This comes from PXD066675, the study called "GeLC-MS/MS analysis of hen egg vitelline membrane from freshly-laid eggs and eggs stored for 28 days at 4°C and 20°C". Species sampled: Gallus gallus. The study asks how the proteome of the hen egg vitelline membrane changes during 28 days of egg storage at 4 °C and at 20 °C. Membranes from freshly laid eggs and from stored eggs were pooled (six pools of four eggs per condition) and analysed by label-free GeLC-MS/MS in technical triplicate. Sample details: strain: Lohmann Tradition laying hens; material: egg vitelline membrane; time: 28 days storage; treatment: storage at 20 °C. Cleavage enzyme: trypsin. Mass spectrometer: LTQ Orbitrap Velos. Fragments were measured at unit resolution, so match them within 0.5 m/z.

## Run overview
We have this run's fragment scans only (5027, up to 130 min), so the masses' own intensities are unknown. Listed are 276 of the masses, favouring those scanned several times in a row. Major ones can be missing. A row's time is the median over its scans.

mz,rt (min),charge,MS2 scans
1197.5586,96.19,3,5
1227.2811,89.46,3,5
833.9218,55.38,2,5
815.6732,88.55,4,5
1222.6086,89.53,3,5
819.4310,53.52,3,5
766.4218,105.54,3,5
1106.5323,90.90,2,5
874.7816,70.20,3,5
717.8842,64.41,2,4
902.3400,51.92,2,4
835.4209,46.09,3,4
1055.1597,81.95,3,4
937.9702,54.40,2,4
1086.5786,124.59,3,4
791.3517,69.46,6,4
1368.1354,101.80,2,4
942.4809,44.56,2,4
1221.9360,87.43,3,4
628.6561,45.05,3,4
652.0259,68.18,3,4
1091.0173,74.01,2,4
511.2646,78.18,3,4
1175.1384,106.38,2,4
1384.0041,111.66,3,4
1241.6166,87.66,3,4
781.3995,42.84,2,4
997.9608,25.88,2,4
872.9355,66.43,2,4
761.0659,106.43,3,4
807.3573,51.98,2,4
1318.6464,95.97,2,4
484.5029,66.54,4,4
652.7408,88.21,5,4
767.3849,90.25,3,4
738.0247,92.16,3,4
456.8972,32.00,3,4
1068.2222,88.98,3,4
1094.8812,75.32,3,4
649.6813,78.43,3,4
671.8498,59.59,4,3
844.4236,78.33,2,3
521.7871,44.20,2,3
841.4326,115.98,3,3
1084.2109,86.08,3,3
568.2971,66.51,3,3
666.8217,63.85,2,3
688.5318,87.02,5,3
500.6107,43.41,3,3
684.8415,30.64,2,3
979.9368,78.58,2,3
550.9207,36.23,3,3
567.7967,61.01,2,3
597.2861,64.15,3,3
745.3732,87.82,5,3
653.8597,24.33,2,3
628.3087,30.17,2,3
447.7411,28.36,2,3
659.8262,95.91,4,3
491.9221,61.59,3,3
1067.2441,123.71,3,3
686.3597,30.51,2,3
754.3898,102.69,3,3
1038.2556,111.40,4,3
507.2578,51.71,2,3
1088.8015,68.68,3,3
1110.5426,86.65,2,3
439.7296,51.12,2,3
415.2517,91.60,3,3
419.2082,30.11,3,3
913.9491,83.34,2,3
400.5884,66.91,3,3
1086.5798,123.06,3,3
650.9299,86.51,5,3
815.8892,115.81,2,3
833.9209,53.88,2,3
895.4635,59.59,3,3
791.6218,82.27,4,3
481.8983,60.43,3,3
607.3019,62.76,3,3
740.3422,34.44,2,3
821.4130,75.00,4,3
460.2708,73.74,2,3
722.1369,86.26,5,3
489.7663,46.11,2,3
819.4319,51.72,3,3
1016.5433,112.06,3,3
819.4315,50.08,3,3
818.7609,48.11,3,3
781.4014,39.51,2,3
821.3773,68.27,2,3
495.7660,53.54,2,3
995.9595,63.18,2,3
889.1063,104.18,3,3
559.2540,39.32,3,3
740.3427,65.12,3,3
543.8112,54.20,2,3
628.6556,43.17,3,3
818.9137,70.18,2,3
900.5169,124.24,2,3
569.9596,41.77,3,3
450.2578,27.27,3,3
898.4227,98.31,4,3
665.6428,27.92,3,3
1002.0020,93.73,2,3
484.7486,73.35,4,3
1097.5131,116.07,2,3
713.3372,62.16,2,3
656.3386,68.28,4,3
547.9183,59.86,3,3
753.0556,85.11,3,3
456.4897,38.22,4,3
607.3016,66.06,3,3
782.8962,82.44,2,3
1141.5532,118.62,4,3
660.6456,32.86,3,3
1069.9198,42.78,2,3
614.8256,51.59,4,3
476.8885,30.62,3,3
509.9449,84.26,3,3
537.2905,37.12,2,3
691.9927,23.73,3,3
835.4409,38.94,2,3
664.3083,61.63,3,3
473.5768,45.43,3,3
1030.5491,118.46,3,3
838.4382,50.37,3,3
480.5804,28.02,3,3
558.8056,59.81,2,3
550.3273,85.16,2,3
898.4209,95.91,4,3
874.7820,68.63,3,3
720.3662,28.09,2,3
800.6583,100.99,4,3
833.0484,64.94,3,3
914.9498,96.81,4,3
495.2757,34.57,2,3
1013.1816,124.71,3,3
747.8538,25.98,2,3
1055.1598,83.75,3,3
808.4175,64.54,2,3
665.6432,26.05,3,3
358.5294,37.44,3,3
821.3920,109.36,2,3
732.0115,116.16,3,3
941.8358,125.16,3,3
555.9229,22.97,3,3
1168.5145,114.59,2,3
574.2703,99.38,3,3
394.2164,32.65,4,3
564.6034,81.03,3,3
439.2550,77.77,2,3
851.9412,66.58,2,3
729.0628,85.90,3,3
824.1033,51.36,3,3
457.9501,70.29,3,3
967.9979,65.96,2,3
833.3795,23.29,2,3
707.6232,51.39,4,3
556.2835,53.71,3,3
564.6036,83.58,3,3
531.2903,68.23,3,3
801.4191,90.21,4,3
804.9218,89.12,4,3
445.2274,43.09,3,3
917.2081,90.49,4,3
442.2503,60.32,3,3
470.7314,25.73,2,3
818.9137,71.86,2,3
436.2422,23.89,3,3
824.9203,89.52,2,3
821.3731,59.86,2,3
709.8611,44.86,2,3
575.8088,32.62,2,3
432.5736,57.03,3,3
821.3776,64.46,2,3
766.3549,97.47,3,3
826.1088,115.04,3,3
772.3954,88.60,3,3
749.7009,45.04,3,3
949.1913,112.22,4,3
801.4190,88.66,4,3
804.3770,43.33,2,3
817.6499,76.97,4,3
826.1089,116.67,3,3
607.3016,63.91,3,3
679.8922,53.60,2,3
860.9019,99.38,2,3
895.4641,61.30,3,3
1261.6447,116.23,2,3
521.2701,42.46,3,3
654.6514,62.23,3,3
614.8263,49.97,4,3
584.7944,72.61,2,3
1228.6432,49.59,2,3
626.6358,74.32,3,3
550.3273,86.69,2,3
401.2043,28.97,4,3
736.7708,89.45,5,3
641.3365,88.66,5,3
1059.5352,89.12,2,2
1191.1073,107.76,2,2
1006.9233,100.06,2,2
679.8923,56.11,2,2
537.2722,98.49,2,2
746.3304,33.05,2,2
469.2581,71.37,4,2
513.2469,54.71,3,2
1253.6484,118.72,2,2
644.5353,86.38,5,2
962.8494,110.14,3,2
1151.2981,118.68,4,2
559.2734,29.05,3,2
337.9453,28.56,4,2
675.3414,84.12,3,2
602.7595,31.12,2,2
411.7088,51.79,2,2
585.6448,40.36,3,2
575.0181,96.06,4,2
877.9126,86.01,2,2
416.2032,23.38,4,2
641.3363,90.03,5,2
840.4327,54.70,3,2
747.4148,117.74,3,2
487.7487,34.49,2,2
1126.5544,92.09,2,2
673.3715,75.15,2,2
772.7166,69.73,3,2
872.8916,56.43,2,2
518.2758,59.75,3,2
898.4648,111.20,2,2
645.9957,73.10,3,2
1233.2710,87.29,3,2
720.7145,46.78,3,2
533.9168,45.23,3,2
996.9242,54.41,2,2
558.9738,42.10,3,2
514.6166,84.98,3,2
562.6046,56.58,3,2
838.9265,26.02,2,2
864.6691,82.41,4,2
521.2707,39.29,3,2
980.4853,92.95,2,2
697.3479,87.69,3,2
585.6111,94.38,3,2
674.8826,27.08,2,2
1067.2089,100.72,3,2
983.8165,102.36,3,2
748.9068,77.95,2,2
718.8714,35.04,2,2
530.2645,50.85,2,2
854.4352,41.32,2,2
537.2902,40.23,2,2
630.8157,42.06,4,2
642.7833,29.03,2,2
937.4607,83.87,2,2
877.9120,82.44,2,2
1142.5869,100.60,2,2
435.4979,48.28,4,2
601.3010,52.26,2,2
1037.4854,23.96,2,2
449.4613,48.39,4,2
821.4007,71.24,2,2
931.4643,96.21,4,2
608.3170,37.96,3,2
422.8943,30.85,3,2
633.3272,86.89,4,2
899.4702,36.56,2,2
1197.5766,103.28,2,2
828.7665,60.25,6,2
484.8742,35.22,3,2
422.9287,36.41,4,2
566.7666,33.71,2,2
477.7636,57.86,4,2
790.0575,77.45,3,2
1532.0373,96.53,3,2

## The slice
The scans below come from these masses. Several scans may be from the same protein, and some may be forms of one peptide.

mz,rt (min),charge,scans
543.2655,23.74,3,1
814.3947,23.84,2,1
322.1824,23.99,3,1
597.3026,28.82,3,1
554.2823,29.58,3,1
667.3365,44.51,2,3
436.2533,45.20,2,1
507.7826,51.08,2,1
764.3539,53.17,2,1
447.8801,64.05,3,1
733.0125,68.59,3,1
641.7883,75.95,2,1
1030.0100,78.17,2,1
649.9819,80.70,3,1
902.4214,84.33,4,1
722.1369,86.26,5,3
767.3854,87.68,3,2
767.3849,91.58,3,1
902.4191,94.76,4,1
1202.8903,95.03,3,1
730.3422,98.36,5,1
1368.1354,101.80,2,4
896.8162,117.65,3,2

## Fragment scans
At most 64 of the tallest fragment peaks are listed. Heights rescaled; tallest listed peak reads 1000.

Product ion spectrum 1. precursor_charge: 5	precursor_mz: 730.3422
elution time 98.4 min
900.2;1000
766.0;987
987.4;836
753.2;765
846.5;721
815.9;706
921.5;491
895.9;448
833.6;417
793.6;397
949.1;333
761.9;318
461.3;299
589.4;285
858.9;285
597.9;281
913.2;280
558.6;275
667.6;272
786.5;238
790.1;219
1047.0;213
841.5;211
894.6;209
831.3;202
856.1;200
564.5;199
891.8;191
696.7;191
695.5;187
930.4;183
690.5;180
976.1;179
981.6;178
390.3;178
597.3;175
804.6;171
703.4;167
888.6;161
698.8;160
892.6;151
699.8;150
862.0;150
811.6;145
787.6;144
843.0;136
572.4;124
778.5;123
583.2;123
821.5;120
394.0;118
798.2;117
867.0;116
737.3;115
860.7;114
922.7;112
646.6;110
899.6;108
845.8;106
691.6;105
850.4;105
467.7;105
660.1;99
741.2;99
Top candidate: no reliable match

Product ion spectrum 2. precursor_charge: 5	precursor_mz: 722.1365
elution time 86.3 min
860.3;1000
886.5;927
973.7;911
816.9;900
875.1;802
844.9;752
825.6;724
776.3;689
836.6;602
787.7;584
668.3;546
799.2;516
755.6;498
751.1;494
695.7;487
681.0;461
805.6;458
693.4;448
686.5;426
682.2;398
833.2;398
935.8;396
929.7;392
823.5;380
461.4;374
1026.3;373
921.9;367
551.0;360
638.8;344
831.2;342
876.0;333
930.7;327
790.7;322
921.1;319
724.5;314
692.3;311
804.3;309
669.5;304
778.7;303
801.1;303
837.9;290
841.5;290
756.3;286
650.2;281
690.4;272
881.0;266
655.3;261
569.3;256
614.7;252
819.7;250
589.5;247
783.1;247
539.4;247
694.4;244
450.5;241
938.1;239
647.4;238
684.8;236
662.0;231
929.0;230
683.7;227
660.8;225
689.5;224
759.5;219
Top candidate: HGLDNYRGYSLGNW[+15.9949]VC[+57.0215]AAKFESNFNTQATNR
Match confidence: 35%
Competing matches: none
Source protein: Lysozyme C (LYZ, P00698), if the peptide is right
Fragment assignments:
461.4  y_4
589.5  y_5
660.8  b_17³⁺
690.4  y_6
724.5  b_13²⁺
804.3  y_7
825.6  b_14²⁺
875.1  b_15²⁺
1026.3  b_18²⁺

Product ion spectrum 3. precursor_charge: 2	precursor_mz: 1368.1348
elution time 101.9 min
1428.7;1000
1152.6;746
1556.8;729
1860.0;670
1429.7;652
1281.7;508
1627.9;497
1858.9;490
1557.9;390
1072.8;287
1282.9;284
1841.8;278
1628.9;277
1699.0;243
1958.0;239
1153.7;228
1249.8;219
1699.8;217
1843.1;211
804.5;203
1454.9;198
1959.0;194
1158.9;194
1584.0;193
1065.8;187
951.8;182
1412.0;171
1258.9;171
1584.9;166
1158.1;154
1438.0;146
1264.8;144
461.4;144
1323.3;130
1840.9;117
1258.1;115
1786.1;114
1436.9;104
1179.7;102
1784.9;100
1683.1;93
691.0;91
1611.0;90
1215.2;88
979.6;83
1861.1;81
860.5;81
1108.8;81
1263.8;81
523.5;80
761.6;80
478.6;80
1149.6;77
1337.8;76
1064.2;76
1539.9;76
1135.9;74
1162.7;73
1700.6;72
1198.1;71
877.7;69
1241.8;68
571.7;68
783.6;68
Top candidate: GYSLGNWVC[+57.0215]AAKFESNFNTQATNR
Match confidence: 99%
Competing matches: none
Source protein: Lysozyme C (LYZ, P00698)
Fragment assignments:
461.4  y_4
478.6  b_5
761.6  b_7-NH3
783.6  b_14-H2O²⁺
804.5  y_7
860.5  b_8-NH3
877.7  b_8
951.8  y_8
979.6  y_17²⁺
1065.8  y_9
1072.8  y_18²⁺
1108.8  b_10
1135.9  y_10-NH3
1152.6  y_10
1153.7  y_10 isotope
1158.1  y_20²⁺
1162.7  b_11-NH3
1179.7  b_11
1258.1  y_22²⁺
1263.8  y_11-H2O
1281.7  y_11
1282.9  y_11 isotope
1428.7  y_12
1429.7  y_12 isotope
1436.9  b_13-H2O
1454.9  b_13
1539.9  y_13-NH3
1556.8  y_13
1557.9  y_13 isotope
1584.0  b_14
1584.9  b_14 isotope
1627.9  y_14
1628.9  y_14 isotope
1699.0  y_15
1784.9  b_16
1840.9  y_16-H2O
1841.8  y_16-NH3
1858.9  y_16
1860.0  y_16 isotope
1958.0  y_17
1959.0  y_17 isotope

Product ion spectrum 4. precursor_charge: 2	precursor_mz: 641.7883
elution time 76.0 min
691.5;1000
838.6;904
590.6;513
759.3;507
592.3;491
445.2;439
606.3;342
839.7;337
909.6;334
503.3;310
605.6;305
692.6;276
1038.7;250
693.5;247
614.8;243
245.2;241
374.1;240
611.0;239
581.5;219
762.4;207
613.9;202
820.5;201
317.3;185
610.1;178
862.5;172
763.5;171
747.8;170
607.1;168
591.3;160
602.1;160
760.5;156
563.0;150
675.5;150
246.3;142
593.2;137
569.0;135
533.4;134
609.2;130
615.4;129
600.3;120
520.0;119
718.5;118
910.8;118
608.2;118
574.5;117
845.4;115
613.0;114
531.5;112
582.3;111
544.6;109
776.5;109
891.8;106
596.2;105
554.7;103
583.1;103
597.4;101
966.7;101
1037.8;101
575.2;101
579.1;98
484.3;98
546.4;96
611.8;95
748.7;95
Top candidate: DEEAFTSWAAR
Match confidence: 99%
Competing matches: none
Source protein: Ovocleidin-17 (Q9PRS8)
Fragment assignments:
245.2  b_2
317.3  y_3
374.1  b_3
445.2  b_4
503.3  y_4
520.0  y_9²⁺
590.6  y_5
592.3  b_5
593.2  b_5 isotope
691.5  y_6
692.6  y_6 isotope
762.4  b_7-H2O
838.6  y_7
839.7  y_7 isotope
909.6  y_8
966.7  b_8
1038.7  y_9

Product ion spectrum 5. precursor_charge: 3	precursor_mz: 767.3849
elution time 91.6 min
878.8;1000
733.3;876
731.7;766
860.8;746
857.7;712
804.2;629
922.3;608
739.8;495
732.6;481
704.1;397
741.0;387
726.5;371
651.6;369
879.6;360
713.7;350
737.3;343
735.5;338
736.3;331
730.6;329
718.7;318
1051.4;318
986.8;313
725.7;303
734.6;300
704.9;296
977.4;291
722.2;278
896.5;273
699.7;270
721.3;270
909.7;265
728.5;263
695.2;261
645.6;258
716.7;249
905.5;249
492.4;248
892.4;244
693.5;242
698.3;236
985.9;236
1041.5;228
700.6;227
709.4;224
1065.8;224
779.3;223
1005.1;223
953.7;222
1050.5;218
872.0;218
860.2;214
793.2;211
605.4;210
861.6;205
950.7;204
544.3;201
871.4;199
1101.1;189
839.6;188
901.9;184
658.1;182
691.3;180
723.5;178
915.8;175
Top candidate: VTEQESKPVQM[+15.9949]MYQIGLFR
Match confidence: 35%
Competing matches: VTEQESKPVQMM[+15.9949]YQIGLFR (prob. 30%); VTEQESKP[+15.9949]VQMMYQIGLFR (prob. 5%)
Localization is not certain.
Source protein: Ovalbumin (SERPINB14, P01012), if the peptide is right
Fragment assignments (best match):
492.4  y_4
605.4  y_5
733.3  y_6
857.7  y_14²⁺
896.5  y_7
922.3  y_15²⁺
985.9  y_16²⁺
1050.5  y_17²⁺
1101.1  y_18²⁺

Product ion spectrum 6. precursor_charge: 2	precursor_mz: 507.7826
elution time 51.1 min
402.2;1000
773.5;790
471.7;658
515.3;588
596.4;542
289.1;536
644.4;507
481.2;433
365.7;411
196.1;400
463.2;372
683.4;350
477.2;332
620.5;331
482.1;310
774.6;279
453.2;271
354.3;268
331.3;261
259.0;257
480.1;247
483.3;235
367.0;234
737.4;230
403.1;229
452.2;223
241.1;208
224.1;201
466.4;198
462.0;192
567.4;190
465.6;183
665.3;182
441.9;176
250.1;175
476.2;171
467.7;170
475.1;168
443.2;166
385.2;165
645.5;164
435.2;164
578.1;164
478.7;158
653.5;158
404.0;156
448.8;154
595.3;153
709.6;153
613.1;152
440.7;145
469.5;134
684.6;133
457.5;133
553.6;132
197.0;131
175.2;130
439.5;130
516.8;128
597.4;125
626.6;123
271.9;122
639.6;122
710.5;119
Top candidate: QLEELLNR
Match confidence: 99%
Competing matches: none
Source protein: Clusterin (CLU, A0A8V0Y0J2)
Fragment assignments:
175.2  y_1
224.1  b_2-H2O
289.1  y_2
385.2  y_3-NH3
402.2  y_3
403.1  y_3 isotope
515.3  y_4
595.3  b_5-H2O
644.4  y_5
645.5  y_5 isotope
773.5  y_6
774.6  y_6 isotope

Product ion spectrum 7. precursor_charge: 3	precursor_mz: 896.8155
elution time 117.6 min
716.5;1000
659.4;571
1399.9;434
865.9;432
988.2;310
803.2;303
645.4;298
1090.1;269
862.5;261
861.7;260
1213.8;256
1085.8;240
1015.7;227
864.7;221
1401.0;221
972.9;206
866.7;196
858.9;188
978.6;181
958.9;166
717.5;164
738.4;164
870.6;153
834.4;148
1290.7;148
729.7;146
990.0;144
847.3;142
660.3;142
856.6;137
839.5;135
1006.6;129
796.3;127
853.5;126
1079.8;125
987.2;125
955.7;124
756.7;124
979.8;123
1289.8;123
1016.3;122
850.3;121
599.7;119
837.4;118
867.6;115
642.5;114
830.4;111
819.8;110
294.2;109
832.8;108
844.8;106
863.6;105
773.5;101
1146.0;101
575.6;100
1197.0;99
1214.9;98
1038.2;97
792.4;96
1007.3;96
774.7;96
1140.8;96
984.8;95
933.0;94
Top candidate: VVSNFILQALQGEPLTVYGPGTQTR
Match confidence: 90%
Competing matches: none
Source protein: UDP-glucuronic acid decarboxylase 1 (UXS1, E1BV28)
Fragment assignments:
642.5  b_6-H2O or y_6-NH3
645.4  y_12²⁺
659.4  y_6
660.3  y_6 isotope
716.5  y_7
717.5  y_7 isotope
738.4  y_14²⁺
773.5  b_7
847.3  b_16-H2O²⁺
955.7  b_9-NH3
958.9  y_18²⁺
978.6  y_9
987.2  b_18²⁺
1085.8  b_10
1213.8  b_11
1214.9  b_11 isotope
1289.8  y_12
1399.9  b_13
1401.0  b_13 isotope

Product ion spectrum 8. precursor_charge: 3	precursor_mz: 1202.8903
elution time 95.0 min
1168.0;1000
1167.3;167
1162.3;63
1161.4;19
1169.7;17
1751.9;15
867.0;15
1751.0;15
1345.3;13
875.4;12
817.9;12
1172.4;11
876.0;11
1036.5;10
Top candidate: H[+15.9949]GLDNYRGYSLGNWVC[+57.0215]AAKFESNFNTQATNR
Match confidence: 15%
Competing matches: HGLDNYRGYSLGNW[+15.9949]VC[+57.0215]AAKFESNFNTQATNR (prob. 10%)
Localization is not certain.
Source protein: Lysozyme C (LYZ, P00698), if the peptide is right
Fragment assignments (best match):
1162.3  b_10-NH3

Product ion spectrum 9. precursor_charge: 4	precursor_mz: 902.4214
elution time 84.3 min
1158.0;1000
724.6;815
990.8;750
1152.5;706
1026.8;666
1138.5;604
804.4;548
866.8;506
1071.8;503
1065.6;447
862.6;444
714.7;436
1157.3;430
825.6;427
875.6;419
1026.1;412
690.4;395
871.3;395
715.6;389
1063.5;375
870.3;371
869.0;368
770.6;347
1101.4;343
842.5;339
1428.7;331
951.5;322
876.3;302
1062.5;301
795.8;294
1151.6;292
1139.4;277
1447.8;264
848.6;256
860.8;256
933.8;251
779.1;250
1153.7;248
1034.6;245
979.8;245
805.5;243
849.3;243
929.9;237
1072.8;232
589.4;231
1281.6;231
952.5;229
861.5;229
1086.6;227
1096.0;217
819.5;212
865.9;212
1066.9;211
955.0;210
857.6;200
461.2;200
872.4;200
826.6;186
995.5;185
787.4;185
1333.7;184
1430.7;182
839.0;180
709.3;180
Compared with scan 3, this peptide measures about 871.40 Da heavier. Recurring here: scan 3's y_4, y_7, y_8, y_9, y_10, y_11, y_12 and y_17²⁺.
Top candidate: HGLDNYRGYSLGNW[+15.9949]VC[+57.0215]AAKFESNFNTQATNR
Match confidence: 75%
Competing matches: H[+15.9949]GLDNYRGYSLGNWVC[+57.0215]AAKFESNFNTQATNR (prob. 10%)
Localization is not certain.
Source protein: Lysozyme C (LYZ, P00698)
Fragment assignments (best match):
461.2  y_4
589.4  y_5
690.4  y_6
724.6  b_13²⁺
779.1  y_13²⁺
787.4  y_7-NH3
804.4  y_7
805.5  y_7 isotope
825.6  b_14²⁺
865.9  b_15-H2O²⁺
929.9  y_16²⁺
951.5  y_8
952.5  y_8 isotope
955.0  b_16²⁺
979.8  y_17²⁺
990.8  b_17²⁺
1026.1  b_18²⁺
1062.5  y_27³⁺
1065.6  y_9
1138.5  y_29³⁺
1152.5  y_10
1153.7  y_10 isotope
1157.3  y_30³⁺ or y_20-H2O²⁺
1281.6  y_11
1333.7  b_12
1428.7  y_12
1430.7  b_13-NH3
1447.8  b_13

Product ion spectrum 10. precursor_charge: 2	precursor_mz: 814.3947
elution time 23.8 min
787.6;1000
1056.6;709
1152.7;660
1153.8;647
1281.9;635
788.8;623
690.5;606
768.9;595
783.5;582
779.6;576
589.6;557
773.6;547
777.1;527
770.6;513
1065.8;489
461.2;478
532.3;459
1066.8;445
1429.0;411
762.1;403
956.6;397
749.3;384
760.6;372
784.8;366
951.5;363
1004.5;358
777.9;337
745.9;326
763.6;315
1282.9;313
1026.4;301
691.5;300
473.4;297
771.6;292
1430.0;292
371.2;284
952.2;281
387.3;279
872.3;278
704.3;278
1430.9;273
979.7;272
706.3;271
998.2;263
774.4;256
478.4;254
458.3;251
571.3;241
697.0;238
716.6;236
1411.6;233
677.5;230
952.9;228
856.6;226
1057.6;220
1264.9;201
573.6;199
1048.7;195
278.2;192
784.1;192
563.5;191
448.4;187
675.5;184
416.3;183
Relative to scan 3, the neutral mass is about 1107.48 Da lighter. Recurring here: that scan's y_4, y_8, y_9, y_10, y_11 and y_12. Moved by the same mass: that scan's b_16 to 677.5 (b_6 here).
Top candidate: AKFESNFNTQATNR
Match confidence: 99%
Competing matches: none
Source protein: Lysozyme C (LYZ, P00698)
Fragment assignments:
448.4  a_4
458.3  b_4-H2O
461.2  y_4
563.5  b_5
589.6  y_5
677.5  b_6
690.5  y_6
691.5  y_6 isotope
951.5  y_8
1048.7  y_9-NH3
1065.8  y_9
1152.7  y_10
1281.9  y_11
1282.9  y_11 isotope
1429.0  y_12
1430.0  y_12 isotope

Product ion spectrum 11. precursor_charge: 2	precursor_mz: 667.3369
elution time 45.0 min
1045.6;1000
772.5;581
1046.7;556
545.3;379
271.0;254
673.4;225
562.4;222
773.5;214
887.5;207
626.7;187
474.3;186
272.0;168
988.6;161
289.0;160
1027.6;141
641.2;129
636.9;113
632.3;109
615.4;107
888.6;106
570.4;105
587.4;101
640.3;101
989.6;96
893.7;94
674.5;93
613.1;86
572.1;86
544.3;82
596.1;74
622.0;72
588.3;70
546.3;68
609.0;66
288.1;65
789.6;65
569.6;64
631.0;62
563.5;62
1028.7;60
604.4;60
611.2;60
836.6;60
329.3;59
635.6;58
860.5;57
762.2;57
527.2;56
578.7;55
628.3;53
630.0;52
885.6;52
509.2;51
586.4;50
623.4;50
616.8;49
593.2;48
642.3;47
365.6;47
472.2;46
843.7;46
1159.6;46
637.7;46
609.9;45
Top candidate: C[+57.0215]KGTDVQAWIR
Match confidence: 99%
Competing matches: none
Source protein: Lysozyme C (LYZ, P00698)
Fragment assignments:
288.1  y_2
289.0  b_2
474.3  y_3
544.3  b_5-H2O
545.3  y_4
546.3  y_4 isotope
587.4  y_10²⁺
673.4  y_5
674.5  y_5 isotope
772.5  y_6
773.5  y_6 isotope
860.5  b_8
887.5  y_7
888.6  y_7 isotope
988.6  y_8
989.6  y_8 isotope
1027.6  y_9-H2O
1028.7  y_9-H2O isotope
1045.6  y_9
1046.7  y_9 isotope
1159.6  b_10

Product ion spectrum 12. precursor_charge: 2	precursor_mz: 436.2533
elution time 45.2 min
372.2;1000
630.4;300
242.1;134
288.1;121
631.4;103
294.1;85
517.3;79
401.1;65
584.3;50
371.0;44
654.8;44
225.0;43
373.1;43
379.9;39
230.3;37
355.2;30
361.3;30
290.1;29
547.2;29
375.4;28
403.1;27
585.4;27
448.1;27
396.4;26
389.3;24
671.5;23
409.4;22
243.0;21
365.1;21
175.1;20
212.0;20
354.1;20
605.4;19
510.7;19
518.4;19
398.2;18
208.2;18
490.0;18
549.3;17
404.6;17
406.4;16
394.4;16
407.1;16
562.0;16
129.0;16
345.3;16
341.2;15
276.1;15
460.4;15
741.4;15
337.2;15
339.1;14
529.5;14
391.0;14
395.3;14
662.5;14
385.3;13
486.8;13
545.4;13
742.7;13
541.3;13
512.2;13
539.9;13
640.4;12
Top candidate: IQNIDIR
Match confidence: 95%
Competing matches: none
Source protein: Apolipoprotein B (APOB, A0A8V0XV56)
Fragment assignments:
175.1  y_1
225.0  b_2-NH3
242.1  b_2
288.1  y_2
403.1  y_3
584.3  b_5
630.4  y_5
631.4  y_5 isotope

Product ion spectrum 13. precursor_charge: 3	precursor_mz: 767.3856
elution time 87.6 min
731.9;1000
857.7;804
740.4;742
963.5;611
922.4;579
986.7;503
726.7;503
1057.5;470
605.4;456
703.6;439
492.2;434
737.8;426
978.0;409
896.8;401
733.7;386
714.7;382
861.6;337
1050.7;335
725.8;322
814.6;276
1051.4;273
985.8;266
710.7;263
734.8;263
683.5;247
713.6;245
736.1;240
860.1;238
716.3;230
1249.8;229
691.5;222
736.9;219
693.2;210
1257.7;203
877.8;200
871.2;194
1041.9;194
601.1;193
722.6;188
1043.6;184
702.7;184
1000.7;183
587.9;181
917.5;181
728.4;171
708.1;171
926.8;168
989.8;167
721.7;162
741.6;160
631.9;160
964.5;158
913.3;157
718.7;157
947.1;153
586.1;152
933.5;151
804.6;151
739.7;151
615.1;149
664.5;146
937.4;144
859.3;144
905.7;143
Top candidate: unassigned

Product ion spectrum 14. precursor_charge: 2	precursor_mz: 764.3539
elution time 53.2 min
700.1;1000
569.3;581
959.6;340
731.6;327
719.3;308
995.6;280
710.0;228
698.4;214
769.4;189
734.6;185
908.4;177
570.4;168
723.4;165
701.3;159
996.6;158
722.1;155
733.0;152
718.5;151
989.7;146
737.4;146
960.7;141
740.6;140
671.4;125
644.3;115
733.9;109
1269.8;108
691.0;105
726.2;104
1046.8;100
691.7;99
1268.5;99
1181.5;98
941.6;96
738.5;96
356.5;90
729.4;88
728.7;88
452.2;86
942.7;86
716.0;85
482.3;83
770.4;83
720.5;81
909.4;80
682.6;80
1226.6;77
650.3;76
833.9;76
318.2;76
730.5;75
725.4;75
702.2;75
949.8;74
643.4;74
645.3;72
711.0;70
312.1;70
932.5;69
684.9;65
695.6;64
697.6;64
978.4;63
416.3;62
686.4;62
Top candidate: ELSWSRAESFC[+57.0215]R
Match confidence: 99%
Competing matches: none
Source protein: Ovocleidin-17 (Q9PRS8)
Fragment assignments:
312.1  b_3-H2O
318.2  y_2-NH3
482.3  y_3
569.3  y_4
570.4  y_4 isotope
643.4  y_10²⁺
698.4  y_5
700.1  y_11²⁺
769.4  y_6
770.4  y_6 isotope
941.6  b_8-H2O
959.6  b_8
960.7  b_8 isotope
995.6  y_8-NH3
996.6  y_8-NH3 isotope
1181.5  y_9-NH3
1268.5  y_10-NH3

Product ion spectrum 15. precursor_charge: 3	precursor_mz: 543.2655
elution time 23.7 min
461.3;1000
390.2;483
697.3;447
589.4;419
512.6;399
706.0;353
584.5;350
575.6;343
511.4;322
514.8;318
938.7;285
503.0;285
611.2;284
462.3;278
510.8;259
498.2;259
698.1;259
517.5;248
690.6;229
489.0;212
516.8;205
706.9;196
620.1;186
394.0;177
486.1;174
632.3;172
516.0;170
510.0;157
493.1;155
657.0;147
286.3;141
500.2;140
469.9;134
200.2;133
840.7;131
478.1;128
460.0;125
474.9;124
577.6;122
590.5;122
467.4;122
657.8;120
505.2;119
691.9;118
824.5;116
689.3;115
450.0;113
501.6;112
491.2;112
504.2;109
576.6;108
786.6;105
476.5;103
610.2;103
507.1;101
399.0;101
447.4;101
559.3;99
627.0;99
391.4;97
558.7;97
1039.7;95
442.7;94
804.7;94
Same neutral mass as scan 10, in a different charge state and at about the same time. The peaks in common include scan 10's y_4, y_5 and y_6.
Top candidate: AKFESNFNTQATNR
Match confidence: 99%
Competing matches: none
Source protein: Lysozyme C (LYZ, P00698)
Fragment assignments:
200.2  b_2
390.2  y_3
391.4  y_3 isotope
461.3  y_4
462.3  y_4 isotope
469.9  b_8²⁺
476.5  y_8²⁺ or b_4
511.4  b_9-H2O²⁺
575.6  b_10-H2O²⁺
584.5  b_10²⁺
589.4  y_5
590.5  y_5 isotope
620.1  b_11²⁺
690.6  y_6
824.5  b_7
938.7  b_8
1039.7  b_9

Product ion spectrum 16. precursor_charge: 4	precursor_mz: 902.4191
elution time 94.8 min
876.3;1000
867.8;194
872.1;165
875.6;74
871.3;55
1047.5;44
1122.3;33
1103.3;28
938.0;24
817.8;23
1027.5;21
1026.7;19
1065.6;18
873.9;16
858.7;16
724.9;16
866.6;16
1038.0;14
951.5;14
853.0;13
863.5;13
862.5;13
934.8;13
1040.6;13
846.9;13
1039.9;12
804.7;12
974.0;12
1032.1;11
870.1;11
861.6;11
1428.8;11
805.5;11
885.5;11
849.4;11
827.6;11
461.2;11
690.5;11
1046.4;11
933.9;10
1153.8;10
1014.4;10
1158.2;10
Top candidate: H[+15.9949]GLDNYRGYSLGNWVC[+57.0215]AAKFESNFNTQATNR
Match confidence: 20%
Competing matches: HGLDNYRGYSLGNW[+15.9949]VC[+57.0215]AAKFESNFNTQATNR (prob. 5%)
Localization is not certain.
Source protein: Lysozyme C (LYZ, P00698), if the peptide is right
Fragment assignments (best match):
872.1  b_7
1047.5  y_9-H2O

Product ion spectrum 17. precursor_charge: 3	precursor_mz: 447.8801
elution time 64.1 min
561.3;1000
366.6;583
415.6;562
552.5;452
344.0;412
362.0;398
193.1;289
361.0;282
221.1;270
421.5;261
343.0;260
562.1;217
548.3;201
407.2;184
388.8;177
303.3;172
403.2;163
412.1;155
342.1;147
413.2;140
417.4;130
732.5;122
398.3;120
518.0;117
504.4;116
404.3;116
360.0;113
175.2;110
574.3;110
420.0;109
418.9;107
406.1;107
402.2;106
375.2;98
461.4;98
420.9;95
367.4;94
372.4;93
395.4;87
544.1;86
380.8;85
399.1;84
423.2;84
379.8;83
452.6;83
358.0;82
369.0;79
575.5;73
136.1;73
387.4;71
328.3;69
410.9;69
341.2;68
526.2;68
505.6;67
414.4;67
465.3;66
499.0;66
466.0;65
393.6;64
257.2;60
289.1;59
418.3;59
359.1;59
Top candidate: GYSLGNW[+15.9949]VC[+57.0215]AAK
Match confidence: 90%
Competing matches: none
Source protein: Lysozyme C (LYZ, P00698)
Fragment assignments:
136.1  imm(Y)
193.1  a_2
221.1  b_2
289.1  y_3
403.2  b_4-H2O
461.4  y_8²⁺
518.0  y_9²⁺
548.3  y_5
552.5  y_10-H2O²⁺
561.3  y_10²⁺

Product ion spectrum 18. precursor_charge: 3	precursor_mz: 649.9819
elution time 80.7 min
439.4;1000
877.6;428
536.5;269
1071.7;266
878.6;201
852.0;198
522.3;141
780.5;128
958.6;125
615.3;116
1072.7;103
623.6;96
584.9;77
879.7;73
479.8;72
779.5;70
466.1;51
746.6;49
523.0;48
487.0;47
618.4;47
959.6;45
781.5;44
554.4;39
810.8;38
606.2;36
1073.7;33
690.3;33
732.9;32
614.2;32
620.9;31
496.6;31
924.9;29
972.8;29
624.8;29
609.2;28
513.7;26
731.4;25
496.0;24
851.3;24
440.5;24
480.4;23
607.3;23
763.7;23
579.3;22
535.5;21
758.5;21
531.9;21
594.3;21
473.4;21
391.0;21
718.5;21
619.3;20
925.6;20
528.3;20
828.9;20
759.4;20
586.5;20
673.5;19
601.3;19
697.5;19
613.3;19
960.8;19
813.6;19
Top candidate: VFAEC[+57.0215]HDVIPPEPFYK
Match confidence: 99%
Competing matches: none
Source protein: Mucin-5AC (A0A8V1A049)
Fragment assignments:
439.4  y_7²⁺ or y_3-H2O
479.8  b_8²⁺
554.4  y_4
584.9  b_10²⁺
746.6  b_13²⁺
780.5  y_6
781.5  y_6 isotope
877.6  y_7
878.6  y_7 isotope
958.6  b_8
959.6  b_8 isotope
1071.7  b_9 or y_9-H2O

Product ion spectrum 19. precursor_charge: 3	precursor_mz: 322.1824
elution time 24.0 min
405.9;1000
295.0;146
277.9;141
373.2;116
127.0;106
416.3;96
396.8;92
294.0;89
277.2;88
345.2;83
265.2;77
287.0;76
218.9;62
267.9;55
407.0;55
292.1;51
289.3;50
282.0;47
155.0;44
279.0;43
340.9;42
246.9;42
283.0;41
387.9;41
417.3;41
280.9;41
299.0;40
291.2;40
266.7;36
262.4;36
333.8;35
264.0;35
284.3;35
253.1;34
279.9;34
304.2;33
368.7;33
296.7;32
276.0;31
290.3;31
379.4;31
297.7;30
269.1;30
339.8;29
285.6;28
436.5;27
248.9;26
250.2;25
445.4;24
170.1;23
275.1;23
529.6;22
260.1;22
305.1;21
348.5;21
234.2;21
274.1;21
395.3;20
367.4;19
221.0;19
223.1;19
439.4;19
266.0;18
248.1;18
Top candidate: GPGSHLAAVR
Match confidence: 98%
Competing matches: none
Source protein: Ovocleidin-17 (Q9PRS8)
Fragment assignments:
127.0  a_2
274.1  y_2
345.2  y_3
396.8  y_8-H2O²⁺
405.9  y_8²⁺
416.3  y_4

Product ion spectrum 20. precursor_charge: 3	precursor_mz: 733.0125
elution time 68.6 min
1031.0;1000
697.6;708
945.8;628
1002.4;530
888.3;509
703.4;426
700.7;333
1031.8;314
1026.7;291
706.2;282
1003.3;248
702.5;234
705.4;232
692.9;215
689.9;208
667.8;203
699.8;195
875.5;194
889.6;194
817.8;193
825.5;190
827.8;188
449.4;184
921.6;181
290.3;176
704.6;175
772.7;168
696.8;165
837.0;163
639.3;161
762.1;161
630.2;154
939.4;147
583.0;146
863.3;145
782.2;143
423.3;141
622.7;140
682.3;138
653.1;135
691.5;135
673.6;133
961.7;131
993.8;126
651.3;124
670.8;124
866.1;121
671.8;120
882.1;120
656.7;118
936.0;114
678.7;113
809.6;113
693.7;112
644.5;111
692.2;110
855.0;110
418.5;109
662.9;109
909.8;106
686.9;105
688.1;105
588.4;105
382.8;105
Top candidate: unassigned

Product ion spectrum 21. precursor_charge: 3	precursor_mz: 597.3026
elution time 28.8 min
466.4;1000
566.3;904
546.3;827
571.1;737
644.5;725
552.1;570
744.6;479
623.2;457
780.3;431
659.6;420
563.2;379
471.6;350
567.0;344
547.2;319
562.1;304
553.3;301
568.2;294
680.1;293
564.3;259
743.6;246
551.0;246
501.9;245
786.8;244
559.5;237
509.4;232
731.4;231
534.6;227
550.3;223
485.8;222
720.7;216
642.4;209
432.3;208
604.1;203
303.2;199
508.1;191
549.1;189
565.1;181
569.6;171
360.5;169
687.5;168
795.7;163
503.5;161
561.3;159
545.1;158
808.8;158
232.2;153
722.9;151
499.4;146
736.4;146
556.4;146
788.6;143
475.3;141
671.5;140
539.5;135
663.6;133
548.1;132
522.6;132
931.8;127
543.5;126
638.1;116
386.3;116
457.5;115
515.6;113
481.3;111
Top candidate: ISQAVH[+15.9949]AAHAEINEAGR
Match confidence: 50%
Competing matches: ISQAVHAAH[+15.9949]AEINEAGR (prob. 10%)
Localization is not certain.
Source protein: Ovalbumin (SERPINB14, P01012), if the peptide is right
Fragment assignments (best match):
232.2  y_2
303.2  y_3
432.3  y_4
466.4  b_9²⁺
481.3  b_5-H2O
499.4  b_5
501.9  b_10²⁺
534.6  y_10²⁺
546.3  y_5
547.2  y_5 isotope
566.3  b_11²⁺
623.2  b_12²⁺
642.4  y_6-NH3
659.6  y_6
680.1  b_13²⁺
731.4  y_14²⁺
744.6  b_14²⁺
780.3  b_15²⁺
788.6  y_7
795.7  y_15²⁺

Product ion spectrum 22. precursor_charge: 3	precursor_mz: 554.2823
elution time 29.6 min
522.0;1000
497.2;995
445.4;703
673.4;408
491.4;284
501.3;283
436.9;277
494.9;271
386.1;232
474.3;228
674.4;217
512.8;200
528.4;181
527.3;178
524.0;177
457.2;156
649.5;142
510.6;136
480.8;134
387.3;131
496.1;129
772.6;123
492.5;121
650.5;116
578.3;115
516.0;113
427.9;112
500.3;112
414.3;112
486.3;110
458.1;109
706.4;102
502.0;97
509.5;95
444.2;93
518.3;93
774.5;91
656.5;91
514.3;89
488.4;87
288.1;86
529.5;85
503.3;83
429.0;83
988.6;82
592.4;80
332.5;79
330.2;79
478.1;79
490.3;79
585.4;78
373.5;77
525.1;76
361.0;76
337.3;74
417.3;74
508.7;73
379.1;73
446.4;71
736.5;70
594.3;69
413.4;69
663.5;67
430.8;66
Top candidate: NRC[+57.0215]K[+57.0215]GTDVQAWIR
Match confidence: 30%
Competing matches: [+57.0215]-NRC[+57.0215]KGTDVQAWIR (prob. 25%); NRC[+57.0215]KGTD[+57.0215]VQAWIR (prob. 15%)
Localization is not certain.
Source protein: Lysozyme C (LYZ, P00698), if the peptide is right
Fragment assignments (best match):
288.1  y_2
414.3  b_3-NH3
444.2  y_7²⁺
445.4  b_7²⁺
474.3  y_3
494.9  y_8²⁺ or b_8²⁺
527.3  y_4-H2O
528.4  y_4-NH3
529.5  y_4-NH3 isotope
585.4  b_10-H2O²⁺
594.3  b_10²⁺
673.4  y_5 or b_5
772.6  y_6
774.5  b_6
988.6  y_8 or b_8

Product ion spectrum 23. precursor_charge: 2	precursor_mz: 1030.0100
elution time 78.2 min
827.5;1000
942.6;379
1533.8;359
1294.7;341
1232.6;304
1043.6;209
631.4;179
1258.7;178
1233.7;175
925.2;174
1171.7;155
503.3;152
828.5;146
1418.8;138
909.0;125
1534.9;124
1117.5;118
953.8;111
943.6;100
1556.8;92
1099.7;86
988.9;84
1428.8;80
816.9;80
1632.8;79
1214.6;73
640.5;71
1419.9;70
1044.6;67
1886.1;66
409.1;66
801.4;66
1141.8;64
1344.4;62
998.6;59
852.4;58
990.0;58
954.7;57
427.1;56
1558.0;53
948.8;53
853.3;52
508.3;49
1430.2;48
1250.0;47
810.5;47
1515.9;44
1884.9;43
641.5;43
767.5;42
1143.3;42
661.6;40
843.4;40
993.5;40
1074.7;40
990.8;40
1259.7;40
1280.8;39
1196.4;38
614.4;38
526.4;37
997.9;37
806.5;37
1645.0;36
Top candidate: EILAVDC[+57.0215]SQTDPVQSQLR
Match confidence: 99%
Competing matches: none
Source protein: Clusterin (CLU, A0A8V0Y0J2)
Fragment assignments:
503.3  y_4
508.3  b_5-H2O
526.4  b_5
614.4  y_5-NH3
631.4  y_5
767.5  y_13²⁺
801.4  b_7
810.5  y_7-NH3
816.9  y_14²⁺
827.5  y_7
828.5  y_7 isotope
843.4  y_15-H2O²⁺
852.4  y_15²⁺
909.0  y_16²⁺
942.6  y_8
943.6  y_8 isotope
998.6  b_9-H2O
1043.6  y_9
1044.6  y_9 isotope
1099.7  b_10-H2O
1117.5  b_10
1171.7  y_10
1214.6  b_11-H2O
1232.6  b_11
1233.7  b_11 isotope
1258.7  y_11
1259.7  y_11 isotope
1418.8  y_12
1419.9  y_12 isotope
1428.8  b_13
1515.9  y_13-H2O
1533.8  y_13
1534.9  y_13 isotope
1556.8  b_14
1558.0  b_14 isotope
1632.8  y_14
1884.9  b_17

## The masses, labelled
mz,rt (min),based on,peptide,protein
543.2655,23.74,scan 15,AKFESNFNTQATNR,LYZ
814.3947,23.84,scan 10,AKFESNFNTQATNR,LYZ
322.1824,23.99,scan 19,GPGSHLAAVR,Ovocleidin-17 (Q9PRS8)
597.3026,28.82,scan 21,ISQAVH[+15.9949]AAHAEINEAGR (only a guess),"SERPINB14, if the peptide is right"
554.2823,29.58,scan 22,NRC[+57.0215]K[+57.0215]GTDVQAWIR (only a guess),"LYZ, if the peptide is right"
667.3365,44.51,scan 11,C[+57.0215]KGTDVQAWIR,LYZ
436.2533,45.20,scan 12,IQNIDIR,APOB
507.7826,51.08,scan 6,QLEELLNR,CLU
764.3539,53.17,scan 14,ELSWSRAESFC[+57.0215]R,Ovocleidin-17 (Q9PRS8)
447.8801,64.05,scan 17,GYSLGNW[+15.9949]VC[+57.0215]AAK,LYZ
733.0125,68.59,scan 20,unknown,-
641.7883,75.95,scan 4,DEEAFTSWAAR,Ovocleidin-17 (Q9PRS8)
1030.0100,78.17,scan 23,EILAVDC[+57.0215]SQTDPVQSQLR,CLU
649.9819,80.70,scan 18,VFAEC[+57.0215]HDVIPPEPFYK,Mucin-5AC (A0A8V1A049)
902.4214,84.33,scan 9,HGLDNYRGYSLGNW[+15.9949]VC[+57.0215]AAKFESNFNTQATNR (site uncertain),LYZ
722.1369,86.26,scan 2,HGLDNYRGYSLGNW[+15.9949]VC[+57.0215]AAKFESNFNTQATNR (only a guess),"LYZ, if the peptide is right"
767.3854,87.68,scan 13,unknown,-
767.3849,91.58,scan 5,VTEQESKPVQM[+15.9949]MYQIGLFR (only a guess),"SERPINB14, if the peptide is right"
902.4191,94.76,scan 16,H[+15.9949]GLDNYRGYSLGNWVC[+57.0215]AAKFESNFNTQATNR (only a guess),"LYZ, if the peptide is right"
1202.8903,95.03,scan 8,H[+15.9949]GLDNYRGYSLGNWVC[+57.0215]AAKFESNFNTQATNR (only a guess),"LYZ, if the peptide is right"
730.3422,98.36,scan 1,unknown,-
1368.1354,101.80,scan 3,GYSLGNWVC[+57.0215]AAKFESNFNTQATNR,LYZ
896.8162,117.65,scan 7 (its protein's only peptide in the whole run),VVSNFILQALQGEPLTVYGPGTQTR,UXS1 (rests on one peptide)

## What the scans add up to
- Scans 3, 9, 10, 11, 15 and 17: 5 peptides of Lysozyme C (LYZ, P00698). These scans cover residues 33-63 and 133-143 of its 147 residues. Scans 2, 8, 16 and 22 may belong here too.
- Scans 4, 14 and 19: 3 peptides of Ovocleidin-17 (Q9PRS8). These scans cover residues 23-34, 37-46 and 118-128 of its 142 residues.
- Scans 6 and 23: 2 peptides of Clusterin (CLU, A0A8V0Y0J2). These scans cover residues 190-197 and 360-377 of its 503 residues.